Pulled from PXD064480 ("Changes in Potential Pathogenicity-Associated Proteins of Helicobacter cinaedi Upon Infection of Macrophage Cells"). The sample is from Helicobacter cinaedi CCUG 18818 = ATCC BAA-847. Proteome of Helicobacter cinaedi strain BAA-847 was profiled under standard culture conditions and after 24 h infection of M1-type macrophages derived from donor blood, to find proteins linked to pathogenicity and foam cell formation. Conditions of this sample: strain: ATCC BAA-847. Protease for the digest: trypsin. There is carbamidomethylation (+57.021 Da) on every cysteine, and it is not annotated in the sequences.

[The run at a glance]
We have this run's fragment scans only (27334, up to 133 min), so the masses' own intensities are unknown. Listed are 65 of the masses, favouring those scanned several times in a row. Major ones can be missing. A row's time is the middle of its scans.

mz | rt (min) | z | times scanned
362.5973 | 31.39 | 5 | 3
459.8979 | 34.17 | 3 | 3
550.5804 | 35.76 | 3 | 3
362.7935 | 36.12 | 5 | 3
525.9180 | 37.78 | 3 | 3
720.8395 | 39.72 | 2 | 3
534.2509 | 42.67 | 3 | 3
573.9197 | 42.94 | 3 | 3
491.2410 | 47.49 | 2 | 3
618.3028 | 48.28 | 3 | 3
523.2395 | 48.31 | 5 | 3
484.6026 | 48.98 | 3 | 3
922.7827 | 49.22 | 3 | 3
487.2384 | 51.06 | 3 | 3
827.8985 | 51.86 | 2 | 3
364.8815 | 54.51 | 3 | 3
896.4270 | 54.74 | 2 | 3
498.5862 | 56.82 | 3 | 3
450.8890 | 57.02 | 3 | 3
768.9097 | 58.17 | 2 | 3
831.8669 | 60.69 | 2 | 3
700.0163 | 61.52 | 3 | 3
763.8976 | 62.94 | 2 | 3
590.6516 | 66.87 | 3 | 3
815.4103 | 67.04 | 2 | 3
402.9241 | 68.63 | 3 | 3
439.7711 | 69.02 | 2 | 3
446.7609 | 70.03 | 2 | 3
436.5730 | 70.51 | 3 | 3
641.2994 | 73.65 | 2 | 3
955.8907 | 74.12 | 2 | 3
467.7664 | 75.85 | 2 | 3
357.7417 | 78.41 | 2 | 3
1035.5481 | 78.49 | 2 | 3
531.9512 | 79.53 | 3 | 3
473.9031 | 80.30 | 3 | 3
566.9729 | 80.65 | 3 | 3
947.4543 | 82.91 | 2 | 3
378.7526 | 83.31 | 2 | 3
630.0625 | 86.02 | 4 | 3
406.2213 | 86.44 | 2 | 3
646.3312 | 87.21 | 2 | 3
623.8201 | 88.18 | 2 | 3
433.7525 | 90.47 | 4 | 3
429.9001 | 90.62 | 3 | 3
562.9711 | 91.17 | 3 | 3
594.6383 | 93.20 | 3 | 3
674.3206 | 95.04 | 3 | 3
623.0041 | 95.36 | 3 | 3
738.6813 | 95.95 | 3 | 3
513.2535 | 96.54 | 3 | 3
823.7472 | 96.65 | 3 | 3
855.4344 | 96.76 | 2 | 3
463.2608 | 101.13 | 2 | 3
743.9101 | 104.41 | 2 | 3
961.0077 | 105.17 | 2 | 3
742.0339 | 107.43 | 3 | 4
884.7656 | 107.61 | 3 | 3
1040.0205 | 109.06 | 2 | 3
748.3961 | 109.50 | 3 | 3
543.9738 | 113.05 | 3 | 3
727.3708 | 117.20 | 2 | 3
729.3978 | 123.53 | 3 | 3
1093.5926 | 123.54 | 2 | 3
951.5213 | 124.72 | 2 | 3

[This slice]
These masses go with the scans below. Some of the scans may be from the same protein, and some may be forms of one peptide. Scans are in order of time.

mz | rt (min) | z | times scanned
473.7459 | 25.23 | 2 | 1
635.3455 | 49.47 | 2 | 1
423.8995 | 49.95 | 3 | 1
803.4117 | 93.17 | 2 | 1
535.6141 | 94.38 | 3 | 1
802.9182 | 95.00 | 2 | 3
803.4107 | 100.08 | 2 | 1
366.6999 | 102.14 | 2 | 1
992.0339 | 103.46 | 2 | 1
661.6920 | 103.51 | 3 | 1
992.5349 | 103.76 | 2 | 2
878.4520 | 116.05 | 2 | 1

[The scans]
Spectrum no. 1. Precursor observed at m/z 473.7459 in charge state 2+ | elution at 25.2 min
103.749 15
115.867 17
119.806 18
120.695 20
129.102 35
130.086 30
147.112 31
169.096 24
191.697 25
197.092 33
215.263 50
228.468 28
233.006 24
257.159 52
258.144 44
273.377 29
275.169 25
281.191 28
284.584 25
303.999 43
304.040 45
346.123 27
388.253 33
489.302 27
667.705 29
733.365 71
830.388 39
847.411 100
Leading candidate: VNDETLQK
Match probability: 0.99
Runners-up: nothing close
Protein: Lipoprotein (yaeC, A0AAI8QHT6)
Interpreted peaks:
103.749 15 none
115.867 17 none
119.806 18 none
120.695 20 none
129.102 35 y1-H2O
130.086 30 y1-NH3
147.112 31 y1
169.096 24 none
191.697 25 none
197.092 33 b2-NH3
215.263 50 none
228.468 28 none
233.006 24 none
257.159 52 y2-H2O
258.144 44 y2-NH3
273.377 29 none
275.169 25 y2
281.191 28 none
284.584 25 none
303.999 43 none
304.040 45 none
346.123 27 internal DET
388.253 33 y3
489.302 27 y4
667.705 29 none
733.365 71 y6
830.388 39 y7-NH3
847.411 100 y7

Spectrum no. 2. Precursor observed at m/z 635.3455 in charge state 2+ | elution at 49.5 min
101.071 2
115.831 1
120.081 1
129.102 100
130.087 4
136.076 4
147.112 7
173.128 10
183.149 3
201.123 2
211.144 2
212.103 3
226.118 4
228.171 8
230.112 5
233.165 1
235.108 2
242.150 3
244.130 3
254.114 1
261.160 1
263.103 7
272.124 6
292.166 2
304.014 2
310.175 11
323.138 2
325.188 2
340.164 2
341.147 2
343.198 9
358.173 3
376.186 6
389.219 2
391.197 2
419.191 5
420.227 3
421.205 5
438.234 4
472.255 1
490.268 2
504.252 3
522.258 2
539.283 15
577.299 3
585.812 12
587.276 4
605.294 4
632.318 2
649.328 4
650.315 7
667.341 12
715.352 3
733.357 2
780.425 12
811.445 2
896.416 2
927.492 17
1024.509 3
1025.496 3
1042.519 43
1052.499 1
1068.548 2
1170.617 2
Leading candidate: VKDFIQTQYK
Match probability: 0.99
Runners-up: nothing close
Protein: Lipoprotein (yaeC, A0AAI8QHT6)
Interpreted peaks:
101.071 2 imm. Q
115.831 1 none
120.081 1 imm. F
129.102 100 y1-H2O
130.087 4 y1-NH3
136.076 4 imm. Y
147.112 7 y1
173.128 10 none
183.149 3 none
201.123 2 none
211.144 2 b2-NH3
212.103 3 internal QT-H2O
226.118 4 none
228.171 8 b2
230.112 5 internal QT
233.165 1 internal FI-CO
235.108 2 internal DF-CO
242.150 3 internal IQ
244.130 3 internal KD
254.114 1 none
261.160 1 internal FI
263.103 7 internal DF
272.124 6 none
292.166 2 y2-H2O
304.014 2 none
310.175 11 y2
323.138 2 none
325.188 2 b3-H2O
340.164 2 internal QTQ-H2O
341.147 2 none
343.198 9 b3
358.173 3 internal QTQ
376.186 6 internal DFI
389.219 2 internal FIQ
391.197 2 internal KDF
419.191 5 none
420.227 3 y3-H2O
421.205 5 y3-NH3
438.234 4 y3
472.255 1 b4-H2O
490.268 2 b4
504.252 3 none
522.258 2 y4-NH3
539.283 15 y4
577.299 3 y9-NH3^2+
585.812 12 y9^2+
587.276 4 none
605.294 4 none
632.318 2 none
649.328 4 y5-H2O
650.315 7 y5-NH3
667.341 12 y5
715.352 3 none
733.357 2 none
780.425 12 y6
811.445 2 none
896.416 2 none
927.492 17 y7
1024.509 3 y8-H2O
1025.496 3 y8-NH3
1042.519 43 y8
1052.499 1 none
1068.548 2 none
1170.617 2 y9

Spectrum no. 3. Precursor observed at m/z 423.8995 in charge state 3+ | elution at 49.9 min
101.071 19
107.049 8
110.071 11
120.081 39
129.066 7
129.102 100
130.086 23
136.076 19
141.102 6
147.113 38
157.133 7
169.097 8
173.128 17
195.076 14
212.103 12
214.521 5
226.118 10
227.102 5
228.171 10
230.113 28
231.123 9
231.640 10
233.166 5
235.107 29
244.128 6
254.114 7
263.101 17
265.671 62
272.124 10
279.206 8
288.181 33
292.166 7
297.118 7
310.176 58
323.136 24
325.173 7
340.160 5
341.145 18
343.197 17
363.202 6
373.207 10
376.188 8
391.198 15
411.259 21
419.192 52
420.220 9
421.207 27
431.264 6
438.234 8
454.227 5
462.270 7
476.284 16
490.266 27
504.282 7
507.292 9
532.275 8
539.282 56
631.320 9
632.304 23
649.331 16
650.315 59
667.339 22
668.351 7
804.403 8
Same neutral mass as scan 2, in a different charge state and at about the same time. Shared peaks include scan 2's b2, b3, b4, y1, y2, y3, y4 and y5.
Leading candidate: VKDFIQTQYK
Match probability: 0.99
Runners-up: nothing close
Protein: Lipoprotein (yaeC, A0AAI8QHT6)
Interpreted peaks:
101.071 19 imm. Q
107.049 8 none
110.071 11 none
120.081 39 imm. F
129.066 7 none
129.102 100 y1-H2O
130.086 23 y1-NH3
136.076 19 imm. Y
141.102 6 none
147.113 38 y1
157.133 7 none
169.097 8 none
173.128 17 none
195.076 14 none
212.103 12 none
214.521 5 none
226.118 10 none
227.102 5 none
228.171 10 b2
230.113 28 none
231.123 9 none
231.640 10 none
233.166 5 none
235.107 29 none
244.128 6 none
254.114 7 none
263.101 17 none
265.671 62 none
272.124 10 none
279.206 8 none
288.181 33 none
292.166 7 y2-H2O
297.118 7 none
310.176 58 y2
323.136 24 none
325.173 7 y5-H2O^2+
340.160 5 none
341.145 18 none
343.197 17 b3
363.202 6 none
373.207 10 none
376.188 8 internal DFI
391.198 15 internal KDF
411.259 21 none
419.192 52 none
420.220 9 none
421.207 27 y3-NH3
431.264 6 none
438.234 8 y3
454.227 5 none
462.270 7 a4
476.284 16 none
490.266 27 b4
504.282 7 internal KDFI
507.292 9 none
532.275 8 none
539.282 56 y4
631.320 9 none
632.304 23 none
649.331 16 y5-H2O
650.315 59 y5-NH3
667.339 22 y5
668.351 7 none
804.403 8 none

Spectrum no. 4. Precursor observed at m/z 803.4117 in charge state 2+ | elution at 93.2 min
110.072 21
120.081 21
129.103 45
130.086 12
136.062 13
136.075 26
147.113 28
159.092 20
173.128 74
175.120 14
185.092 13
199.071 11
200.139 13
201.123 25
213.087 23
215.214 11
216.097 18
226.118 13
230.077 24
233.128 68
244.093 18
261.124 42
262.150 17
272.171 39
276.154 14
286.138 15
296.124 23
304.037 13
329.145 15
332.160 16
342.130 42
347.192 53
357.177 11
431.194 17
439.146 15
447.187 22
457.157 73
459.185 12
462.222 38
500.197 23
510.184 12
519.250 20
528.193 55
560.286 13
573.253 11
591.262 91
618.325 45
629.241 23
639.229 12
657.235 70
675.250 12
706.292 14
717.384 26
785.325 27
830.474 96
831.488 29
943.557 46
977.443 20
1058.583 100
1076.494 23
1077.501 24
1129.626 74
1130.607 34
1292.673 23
Leading candidate: ESPYAN(deam)ILVVQESR
Match probability: 0.99
Runners-up: nothing close
Protein: Lipoprotein (yaeC, A0AAI8QHT6)
Interpreted peaks:
110.072 21 none
120.081 21 none
129.103 45 none
130.086 12 none
136.062 13 none
136.075 26 imm. Y
147.113 28 none
159.092 20 none
173.128 74 none
175.120 14 y1
185.092 13 none
199.071 11 b2-H2O
200.139 13 none
201.123 25 none
213.087 23 none
215.214 11 none
216.097 18 none
226.118 13 none
230.077 24 none
233.128 68 none
244.093 18 none
261.124 42 none
262.150 17 y2
272.171 39 none
276.154 14 none
286.138 15 a3
296.124 23 b3-H2O
304.037 13 none
329.145 15 none
332.160 16 internal PYA
342.130 42 none
347.192 53 none
357.177 11 internal VQE
431.194 17 none
439.146 15 none
447.187 22 internal PYAN(deam)
457.157 73 none
459.185 12 b4-H2O
462.222 38 none
500.197 23 none
510.184 12 none
519.250 20 y4
528.193 55 none
560.286 13 none
573.253 11 none
591.262 91 none
618.325 45 y5
629.241 23 none
639.229 12 none
657.235 70 none
675.250 12 none
706.292 14 none
717.384 26 y6
785.325 27 none
830.474 96 y7
831.488 29 none
943.557 46 y8
977.443 20 none
1058.583 100 y9
1076.494 23 none
1077.501 24 none
1129.626 74 y10
1130.607 34 none
1292.673 23 y11

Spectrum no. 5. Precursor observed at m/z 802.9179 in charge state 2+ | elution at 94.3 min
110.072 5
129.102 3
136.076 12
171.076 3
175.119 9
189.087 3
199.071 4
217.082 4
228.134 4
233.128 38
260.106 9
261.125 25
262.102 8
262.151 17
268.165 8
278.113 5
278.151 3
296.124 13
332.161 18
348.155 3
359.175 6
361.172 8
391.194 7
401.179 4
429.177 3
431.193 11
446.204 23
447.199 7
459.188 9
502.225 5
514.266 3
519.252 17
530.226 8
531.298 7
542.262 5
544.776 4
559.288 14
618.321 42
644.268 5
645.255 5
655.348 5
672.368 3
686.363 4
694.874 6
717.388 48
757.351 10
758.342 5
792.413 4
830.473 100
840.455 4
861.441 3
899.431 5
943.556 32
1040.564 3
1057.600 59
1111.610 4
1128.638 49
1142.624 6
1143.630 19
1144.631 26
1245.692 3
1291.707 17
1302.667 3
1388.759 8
Relative to scan 4, this peptide measures about 0.99 Da lighter. Shared peaks include that scan's y1, y2, y4, y5, y6, y7 and y8. Shifted by that mass: scan 4's y9 to 1057.60, y10 to 1128.64, y11 to 1291.71.
Leading candidate: ESPYANILVVQESR
Match probability: 0.99
Runners-up: nothing close
Protein: Lipoprotein (yaeC, A0AAI8QHT6)
Interpreted peaks:
110.072 5 none
129.102 3 none
136.076 12 imm. Y
171.076 3 none
175.119 9 y1
189.087 3 a2
199.071 4 b2-H2O
217.082 4 b2
228.134 4 internal NI
233.128 38 internal PY-CO
260.106 9 none
261.125 25 internal PY
262.102 8 none
262.151 17 y2
268.165 8 none
278.113 5 none
278.151 3 none
296.124 13 b3-H2O
332.161 18 internal PYA
348.155 3 internal SPY
359.175 6 none
361.172 8 none
391.194 7 y3
401.179 4 none
429.177 3 none
431.193 11 none
446.204 23 internal PYAN
447.199 7 none
459.188 9 b4-H2O
502.225 5 y4-NH3
514.266 3 none
519.252 17 y4
530.226 8 b5-H2O
531.298 7 none
542.262 5 none
544.776 4 none
559.288 14 internal PYANI
618.321 42 y5
644.268 5 b6-H2O
645.255 5 b6-NH3
655.348 5 none
672.368 3 internal PYANIL
686.363 4 y12-NH3^2+
694.874 6 y12^2+
717.388 48 y6
757.351 10 b7-H2O
758.342 5 b7-NH3
792.413 4 none
830.473 100 y7
840.455 4 none
861.441 3 none
899.431 5 none
943.556 32 y8
1040.564 3 none
1057.600 59 y9
1111.610 4 y10-NH3
1128.638 49 y10
1142.624 6 none
1143.630 19 none
1144.631 26 none
1245.692 3 none
1291.707 17 y11
1302.667 3 none
1388.759 8 y12

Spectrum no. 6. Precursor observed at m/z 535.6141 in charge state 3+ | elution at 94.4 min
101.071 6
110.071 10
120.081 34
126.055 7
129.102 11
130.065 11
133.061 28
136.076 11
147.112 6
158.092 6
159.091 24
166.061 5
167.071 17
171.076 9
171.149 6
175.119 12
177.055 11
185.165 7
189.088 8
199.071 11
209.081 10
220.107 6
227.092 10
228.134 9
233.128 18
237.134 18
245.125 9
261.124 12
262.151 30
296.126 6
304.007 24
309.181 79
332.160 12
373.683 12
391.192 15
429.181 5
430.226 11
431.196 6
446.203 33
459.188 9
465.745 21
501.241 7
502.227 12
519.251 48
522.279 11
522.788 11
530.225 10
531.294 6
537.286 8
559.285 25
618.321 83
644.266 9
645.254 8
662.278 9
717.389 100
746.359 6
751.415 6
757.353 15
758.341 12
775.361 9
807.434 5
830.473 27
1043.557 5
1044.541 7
Same neutral mass as scan 5, in a different charge state and at about the same time. Recurring here: scan 5's y1, y2, y3, y4, y5, y6 and y7.
Leading candidate: ESPYANILVVQESR
Match probability: 0.99
Runners-up: nothing close
Protein: Lipoprotein (yaeC, A0AAI8QHT6)
Interpreted peaks:
101.071 6 imm. Q
110.071 10 none
120.081 34 none
126.055 7 none
129.102 11 none
130.065 11 none
133.061 28 none
136.076 11 imm. Y
147.112 6 none
158.092 6 y1-NH3
159.091 24 none
166.061 5 none
167.071 17 none
171.076 9 none
171.149 6 none
175.119 12 y1
177.055 11 none
185.165 7 none
189.088 8 a2
199.071 11 b2-H2O
209.081 10 none
220.107 6 none
227.092 10 none
228.134 9 internal NI
233.128 18 internal PY-CO
237.134 18 none
245.125 9 y2-NH3
261.124 12 internal PY
262.151 30 y2
296.126 6 b3-H2O
304.007 24 none
309.181 79 none
332.160 12 internal PYA
373.683 12 none
391.192 15 y3
429.181 5 none
430.226 11 none
431.196 6 none
446.203 33 internal PYAN
459.188 9 b4-H2O
465.745 21 none
501.241 7 y4-H2O
502.227 12 y4-NH3
519.251 48 y4
522.279 11 none
522.788 11 none
530.225 10 b5-H2O
531.294 6 none
537.286 8 none
559.285 25 internal PYANI
618.321 83 y5
644.266 9 b6-H2O
645.254 8 b6-NH3
662.278 9 b6
717.389 100 y6
746.359 6 none
751.415 6 none
757.353 15 b7-H2O
758.341 12 b7-NH3
775.361 9 b7
807.434 5 none
830.473 27 y7
1043.557 5 none
1044.541 7 none

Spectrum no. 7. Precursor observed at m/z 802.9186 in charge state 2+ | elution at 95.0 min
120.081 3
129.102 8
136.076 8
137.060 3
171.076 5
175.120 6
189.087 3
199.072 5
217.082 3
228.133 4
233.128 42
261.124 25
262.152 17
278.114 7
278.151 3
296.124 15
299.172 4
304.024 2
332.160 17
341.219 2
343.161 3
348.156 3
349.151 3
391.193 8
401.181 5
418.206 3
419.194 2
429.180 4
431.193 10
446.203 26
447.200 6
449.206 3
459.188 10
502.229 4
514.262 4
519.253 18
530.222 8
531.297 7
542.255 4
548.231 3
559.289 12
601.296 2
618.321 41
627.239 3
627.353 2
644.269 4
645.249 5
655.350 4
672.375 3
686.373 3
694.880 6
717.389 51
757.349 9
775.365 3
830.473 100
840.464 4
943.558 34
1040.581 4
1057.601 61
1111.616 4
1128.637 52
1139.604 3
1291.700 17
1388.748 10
The same precursor as scan 5. Shared peaks include that scan's y6, y7, y8, y9, y10, y11, y12 and y12^2+.
Leading candidate: ESPYANILVVQESR
Match probability: 0.99
Runners-up: nothing close
Protein: Lipoprotein (yaeC, A0AAI8QHT6)
Interpreted peaks:
120.081 3 none
129.102 8 none
136.076 8 imm. Y
137.060 3 none
171.076 5 none
175.120 6 y1
189.087 3 a2
199.072 5 b2-H2O
217.082 3 b2
228.133 4 internal NI
233.128 42 internal PY-CO
261.124 25 internal PY
262.152 17 y2
278.114 7 none
278.151 3 none
296.124 15 b3-H2O
299.172 4 internal ANI
304.024 2 none
332.160 17 internal PYA
341.219 2 internal NIL
343.161 3 none
348.156 3 internal SPY
349.151 3 internal YAN
391.193 8 y3
401.181 5 none
418.206 3 none
419.194 2 internal SPYA
429.180 4 none
431.193 10 none
446.203 26 internal PYAN
447.200 6 none
449.206 3 none
459.188 10 b4-H2O
502.229 4 y4-NH3
514.262 4 none
519.253 18 y4
530.222 8 b5-H2O
531.297 7 none
542.255 4 none
548.231 3 b5
559.289 12 internal PYANI
601.296 2 y5-NH3
618.321 41 y5
627.239 3 none
627.353 2 none
644.269 4 b6-H2O
645.249 5 b6-NH3
655.350 4 none
672.375 3 internal PYANIL
686.373 3 y12-NH3^2+
694.880 6 y12^2+
717.389 51 y6
757.349 9 b7-H2O
775.365 3 b7
830.473 100 y7
840.464 4 none
943.558 34 y8
1040.581 4 y9-NH3
1057.601 61 y9
1111.616 4 y10-NH3
1128.637 52 y10
1139.604 3 none
1291.700 17 y11
1388.748 10 y12

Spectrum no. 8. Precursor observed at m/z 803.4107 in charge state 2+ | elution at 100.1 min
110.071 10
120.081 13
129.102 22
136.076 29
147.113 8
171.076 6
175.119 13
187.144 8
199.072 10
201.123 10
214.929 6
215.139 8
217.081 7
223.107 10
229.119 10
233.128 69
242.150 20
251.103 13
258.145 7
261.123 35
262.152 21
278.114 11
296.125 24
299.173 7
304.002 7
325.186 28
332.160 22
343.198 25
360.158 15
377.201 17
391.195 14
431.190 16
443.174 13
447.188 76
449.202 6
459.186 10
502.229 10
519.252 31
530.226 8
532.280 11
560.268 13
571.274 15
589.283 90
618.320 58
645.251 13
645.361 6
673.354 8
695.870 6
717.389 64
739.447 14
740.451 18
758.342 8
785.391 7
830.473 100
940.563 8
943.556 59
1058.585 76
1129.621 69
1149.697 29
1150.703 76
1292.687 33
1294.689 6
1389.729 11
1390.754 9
Same precursor as scan 4, but 7 min later. Recurring here: scan 4's y4, y5, y6, y7, y8, y9, y10 and y11.
Leading candidate: ESPYAN(deam)ILVVQESR
Match probability: 0.99
Runners-up: nothing close
Protein: Lipoprotein (yaeC, A0AAI8QHT6)
Interpreted peaks:
110.071 10 none
120.081 13 none
129.102 22 none
136.076 29 imm. Y
147.113 8 none
171.076 6 none
175.119 13 y1
187.144 8 none
199.072 10 b2-H2O
201.123 10 internal N(deam)I-CO
214.929 6 none
215.139 8 none
217.081 7 b2
223.107 10 none
229.119 10 internal N(deam)I
233.128 69 internal PY-CO
242.150 20 none
251.103 13 none
258.145 7 none
261.123 35 internal PY
262.152 21 y2
278.114 11 none
296.125 24 b3-H2O
299.173 7 none
304.002 7 none
325.186 28 none
332.160 22 internal PYA
343.198 25 none
360.158 15 none
377.201 17 none
391.195 14 y3
431.190 16 none
443.174 13 none
447.188 76 internal PYAN(deam)
449.202 6 none
459.186 10 b4-H2O
502.229 10 y4-NH3
519.252 31 y4
530.226 8 b5-H2O
532.280 11 none
560.268 13 internal PYAN(deam)I
571.274 15 none
589.283 90 none
618.320 58 y5
645.251 13 b6-H2O
645.361 6 none
673.354 8 internal PYAN(deam)IL
695.870 6 none
717.389 64 y6
739.447 14 none
740.451 18 none
758.342 8 b7-H2O
785.391 7 none
830.473 100 y7
940.563 8 none
943.556 59 y8
1058.585 76 y9
1129.621 69 y10
1149.697 29 none
1150.703 76 none
1292.687 33 y11
1294.689 6 none
1389.729 11 y12
1390.754 9 none

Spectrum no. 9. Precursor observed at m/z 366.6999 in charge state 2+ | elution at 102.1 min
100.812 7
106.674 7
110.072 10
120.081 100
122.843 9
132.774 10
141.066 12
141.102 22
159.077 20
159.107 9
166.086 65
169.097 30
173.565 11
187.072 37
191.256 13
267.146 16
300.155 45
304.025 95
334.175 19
Leading candidate: GEIVPAF
Match probability: 0.95
Runners-up: nothing close
Protein: Lipoprotein (yaeC, A0AAI8QHT6)
Interpreted peaks:
100.812 7 none
106.674 7 none
110.072 10 none
120.081 100 imm. F
122.843 9 none
132.774 10 none
141.066 12 none
141.102 22 internal PA-CO
159.077 20 a2
159.107 9 none
166.086 65 y1
169.097 30 internal PA
173.565 11 none
187.072 37 b2
191.256 13 none
267.146 16 none
300.155 45 b3
304.025 95 none
334.175 19 y3

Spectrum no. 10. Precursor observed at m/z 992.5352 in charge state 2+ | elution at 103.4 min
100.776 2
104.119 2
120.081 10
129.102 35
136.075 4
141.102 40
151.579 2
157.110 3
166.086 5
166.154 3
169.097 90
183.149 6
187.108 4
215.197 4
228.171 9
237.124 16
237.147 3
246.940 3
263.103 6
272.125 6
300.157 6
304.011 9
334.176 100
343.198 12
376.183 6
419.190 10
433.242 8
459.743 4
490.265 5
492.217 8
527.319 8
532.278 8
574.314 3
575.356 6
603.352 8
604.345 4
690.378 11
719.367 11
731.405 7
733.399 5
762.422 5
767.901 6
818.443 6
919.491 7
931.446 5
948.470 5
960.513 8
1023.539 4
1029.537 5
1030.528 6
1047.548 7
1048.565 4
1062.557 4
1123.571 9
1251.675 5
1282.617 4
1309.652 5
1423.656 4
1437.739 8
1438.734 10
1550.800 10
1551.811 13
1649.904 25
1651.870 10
Leading candidate: VKDFIQTQYKGEIVPAF isolated at M+1
Match probability: 0.99
Runners-up: nothing close
Protein: Lipoprotein (yaeC, A0AAI8QHT6)
Interpreted peaks:
100.776 2 none
104.119 2 none
120.081 10 imm. F
129.102 35 none
136.075 4 imm. Y
141.102 40 none
151.579 2 none
157.110 3 none
166.086 5 y1
166.154 3 none
169.097 90 none
183.149 6 none
187.108 4 none
215.197 4 none
228.171 9 b2
237.124 16 y2
237.147 3 none
246.940 3 none
263.103 6 none
272.125 6 none
300.157 6 internal GEI
304.011 9 none
334.176 100 y3
343.198 12 b3
376.183 6 internal DFI
419.190 10 none
433.242 8 y4
459.743 4 none
490.265 5 b4
492.217 8 none
527.319 8 none
532.278 8 none
574.314 3 none
575.356 6 a5
603.352 8 b5
604.345 4 none
690.378 11 none
719.367 11 b12^2+
731.405 7 b6
733.399 5 none
762.422 5 none
767.901 6 none
818.443 6 none
919.491 7 none
931.446 5 none
948.470 5 none
960.513 8 b8
1023.539 4 y9
1029.537 5 none
1030.528 6 none
1047.548 7 none
1048.565 4 none
1062.557 4 none
1123.571 9 b9
1251.675 5 b10
1282.617 4 none
1309.652 5 none
1423.656 4 none
1437.739 8 b12
1438.734 10 b12 M+1
1550.800 10 b13
1551.811 13 b13 M+1
1649.904 25 b14
1651.870 10 none

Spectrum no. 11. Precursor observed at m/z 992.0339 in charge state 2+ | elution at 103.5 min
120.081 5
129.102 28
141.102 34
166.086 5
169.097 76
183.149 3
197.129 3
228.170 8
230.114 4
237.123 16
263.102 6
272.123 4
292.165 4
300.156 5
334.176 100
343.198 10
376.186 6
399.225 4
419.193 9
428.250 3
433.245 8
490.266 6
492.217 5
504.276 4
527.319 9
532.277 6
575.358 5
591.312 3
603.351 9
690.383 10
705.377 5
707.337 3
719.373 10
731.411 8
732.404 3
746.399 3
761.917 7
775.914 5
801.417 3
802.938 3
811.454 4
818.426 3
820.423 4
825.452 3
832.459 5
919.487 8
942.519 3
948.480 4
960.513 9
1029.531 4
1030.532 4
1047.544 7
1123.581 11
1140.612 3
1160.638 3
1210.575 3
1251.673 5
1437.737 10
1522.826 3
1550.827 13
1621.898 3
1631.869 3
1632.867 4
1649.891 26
Compared with scan 3, this peptide measures about 713.38 Da heavier. Recurring here: scan 3's b2, b3 and b4.
Leading candidate: VKDFIQTQYKGEIVPAF
Match probability: 0.98
Runners-up: nothing close
Protein: Lipoprotein (yaeC, A0AAI8QHT6)
Interpreted peaks:
120.081 5 imm. F
129.102 28 none
141.102 34 internal PA-CO
166.086 5 y1
169.097 76 internal PA
183.149 3 none
197.129 3 internal VP
228.170 8 b2
230.114 4 internal QT
237.123 16 y2
263.102 6 internal DF
272.123 4 none
292.165 4 internal YK
300.156 5 internal GEI
334.176 100 y3
343.198 10 b3
376.186 6 internal DFI
399.225 4 internal GEIV
419.193 9 none
428.250 3 internal KGEI
433.245 8 y4
490.266 6 b4
492.217 5 none
504.276 4 none
527.319 9 none
532.277 6 none
575.358 5 a5
591.312 3 none
603.351 9 b5
690.383 10 none
705.377 5 none
707.337 3 none
719.373 10 b12^2+
731.411 8 b6
732.404 3 none
746.399 3 none
761.917 7 none
775.914 5 b13^2+
801.417 3 none
802.938 3 none
811.454 4 none
818.426 3 none
820.423 4 none
825.452 3 b14^2+
832.459 5 b7
919.487 8 none
942.519 3 none
948.480 4 none
960.513 9 b8
1029.531 4 none
1030.532 4 none
1047.544 7 none
1123.581 11 b9
1140.612 3 none
1160.638 3 none
1210.575 3 none
1251.673 5 b10
1437.737 10 b12
1522.826 3 a13
1550.827 13 b13
1621.898 3 a14
1631.869 3 b14-H2O
1632.867 4 b14-NH3
1649.891 26 b14

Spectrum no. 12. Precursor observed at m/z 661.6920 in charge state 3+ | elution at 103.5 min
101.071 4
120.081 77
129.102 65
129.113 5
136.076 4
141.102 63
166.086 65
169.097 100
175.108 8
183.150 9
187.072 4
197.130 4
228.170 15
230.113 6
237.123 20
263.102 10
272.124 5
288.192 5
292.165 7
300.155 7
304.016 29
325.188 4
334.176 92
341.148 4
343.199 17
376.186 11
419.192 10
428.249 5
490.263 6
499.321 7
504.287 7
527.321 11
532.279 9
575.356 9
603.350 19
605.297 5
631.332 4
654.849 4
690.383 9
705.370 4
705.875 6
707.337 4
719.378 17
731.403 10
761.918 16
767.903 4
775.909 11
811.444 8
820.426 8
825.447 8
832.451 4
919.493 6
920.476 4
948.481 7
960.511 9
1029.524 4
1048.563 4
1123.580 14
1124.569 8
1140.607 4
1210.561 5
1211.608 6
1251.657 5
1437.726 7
Same neutral mass as scan 11, at another charge and at about the same time. Recurring here: scan 11's b10, b12, b12^2+, b13^2+, b14^2+, y1, y2 and y3.
Leading candidate: VKDFIQTQYKGEIVPAF
Match probability: 0.99
Runners-up: nothing close
Protein: Lipoprotein (yaeC, A0AAI8QHT6)
Interpreted peaks:
101.071 4 imm. Q
120.081 77 imm. F
129.102 65 none
129.113 5 none
136.076 4 imm. Y
141.102 63 internal PA-CO
166.086 65 y1
169.097 100 internal PA
175.108 8 none
183.150 9 none
187.072 4 internal GE
197.130 4 none
228.170 15 b2
230.113 6 internal QT
237.123 20 y2
263.102 10 internal DF
272.124 5 none
288.192 5 none
292.165 7 internal YK
300.155 7 internal GEI
304.016 29 none
325.188 4 b3-H2O
334.176 92 y3
341.148 4 none
343.199 17 b3
376.186 11 internal DFI
419.192 10 none
428.249 5 internal KGEI
490.263 6 b4
499.321 7 none
504.287 7 none
527.321 11 none
532.279 9 none
575.356 9 a5
603.350 19 b5
605.297 5 none
631.332 4 none
654.849 4 b11^2+
690.383 9 none
705.370 4 none
705.875 6 none
707.337 4 none
719.378 17 b12^2+
731.403 10 b6
761.918 16 none
767.903 4 none
775.909 11 b13^2+
811.444 8 none
820.426 8 none
825.447 8 b14^2+
832.451 4 b7
919.493 6 none
920.476 4 none
948.481 7 none
960.511 9 b8
1029.524 4 none
1048.563 4 none
1123.580 14 b9
1124.569 8 none
1140.607 4 none
1210.561 5 none
1211.608 6 none
1251.657 5 b10
1437.726 7 b12

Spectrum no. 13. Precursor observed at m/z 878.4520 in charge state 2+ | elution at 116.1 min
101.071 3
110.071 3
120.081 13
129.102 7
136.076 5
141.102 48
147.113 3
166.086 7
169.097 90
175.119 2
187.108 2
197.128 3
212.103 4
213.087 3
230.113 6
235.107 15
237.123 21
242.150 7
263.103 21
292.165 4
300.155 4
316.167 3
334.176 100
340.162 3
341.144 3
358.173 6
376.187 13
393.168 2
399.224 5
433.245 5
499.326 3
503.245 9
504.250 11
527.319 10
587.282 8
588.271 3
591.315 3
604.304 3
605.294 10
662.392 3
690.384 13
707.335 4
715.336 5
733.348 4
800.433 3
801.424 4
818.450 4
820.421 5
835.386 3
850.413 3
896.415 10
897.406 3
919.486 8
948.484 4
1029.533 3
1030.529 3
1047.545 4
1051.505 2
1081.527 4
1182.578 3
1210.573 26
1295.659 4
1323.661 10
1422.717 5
Compared with scan 11, the neutral mass is about 227.16 Da lighter. The peaks in common include scan 11's y1, y2, y3 and y4. Shifted by that mass: scan 11's b4 to 263.10 (b2 here), b5 to 376.19 (b3 here), b6 to 504.25 (b4 here), b7 to 605.29 (b5 here), b8 to 733.35 (b6 here).
Leading candidate: DFIQTQYKGEIVPAF
Match probability: 0.99
Runners-up: nothing close
Protein: Lipoprotein (yaeC, A0AAI8QHT6)
Interpreted peaks:
101.071 3 imm. Q
110.071 3 none
120.081 13 imm. F
129.102 7 none
136.076 5 imm. Y
141.102 48 internal PA-CO
147.113 3 none
166.086 7 y1
169.097 90 internal PA
175.119 2 none
187.108 2 none
197.128 3 internal VP
212.103 4 internal QT-H2O
213.087 3 none
230.113 6 internal QT
235.107 15 a2
237.123 21 y2
242.150 7 internal IQ
263.103 21 b2
292.165 4 internal YK
300.155 4 internal GEI
316.167 3 y3-H2O
334.176 100 y3
340.162 3 none
341.144 3 none
358.173 6 b3-H2O
376.187 13 b3
393.168 2 none
399.224 5 internal GEIV
433.245 5 y4
499.326 3 none
503.245 9 none
504.250 11 b4
527.319 10 none
587.282 8 b5-H2O
588.271 3 b5-NH3
591.315 3 none
604.304 3 none
605.294 10 b5
662.392 3 none
690.384 13 none
707.335 4 none
715.336 5 b6-H2O
733.348 4 b6
800.433 3 none
801.424 4 none
818.450 4 none
820.421 5 none
835.386 3 none
850.413 3 none
896.415 10 b7
897.406 3 none
919.486 8 none
948.484 4 none
1029.533 3 none
1030.529 3 none
1047.545 4 none
1051.505 2 none
1081.527 4 b9
1182.578 3 a10
1210.573 26 b10
1295.659 4 a11
1323.661 10 b11
1422.717 5 b12

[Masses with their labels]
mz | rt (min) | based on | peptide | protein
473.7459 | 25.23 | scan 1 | VNDETLQK | yaeC
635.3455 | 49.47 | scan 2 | VKDFIQTQYK | yaeC
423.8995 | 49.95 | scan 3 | VKDFIQTQYK | yaeC
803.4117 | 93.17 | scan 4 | ESPYAN(deam)ILVVQESR | yaeC
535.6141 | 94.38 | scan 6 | ESPYANILVVQESR | yaeC
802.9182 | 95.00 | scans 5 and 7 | ESPYANILVVQESR | yaeC
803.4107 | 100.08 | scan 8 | ESPYAN(deam)ILVVQESR | yaeC
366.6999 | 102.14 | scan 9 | GEIVPAF | yaeC
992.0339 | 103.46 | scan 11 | VKDFIQTQYKGEIVPAF | yaeC
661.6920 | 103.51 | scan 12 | VKDFIQTQYKGEIVPAF | yaeC
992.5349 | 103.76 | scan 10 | VKDFIQTQYKGEIVPAF isolated at M+1 | yaeC
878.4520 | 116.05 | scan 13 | DFIQTQYKGEIVPAF | yaeC

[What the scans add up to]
- Scans 1, 2, 3, 4, 5, 6, 7, 8, 9, 10, 11, 12 and 13: 6 peptides of Lipoprotein (yaeC, A0AAI8QHT6). These scans cover residues 226-247 and 257-273 of its 273 residues.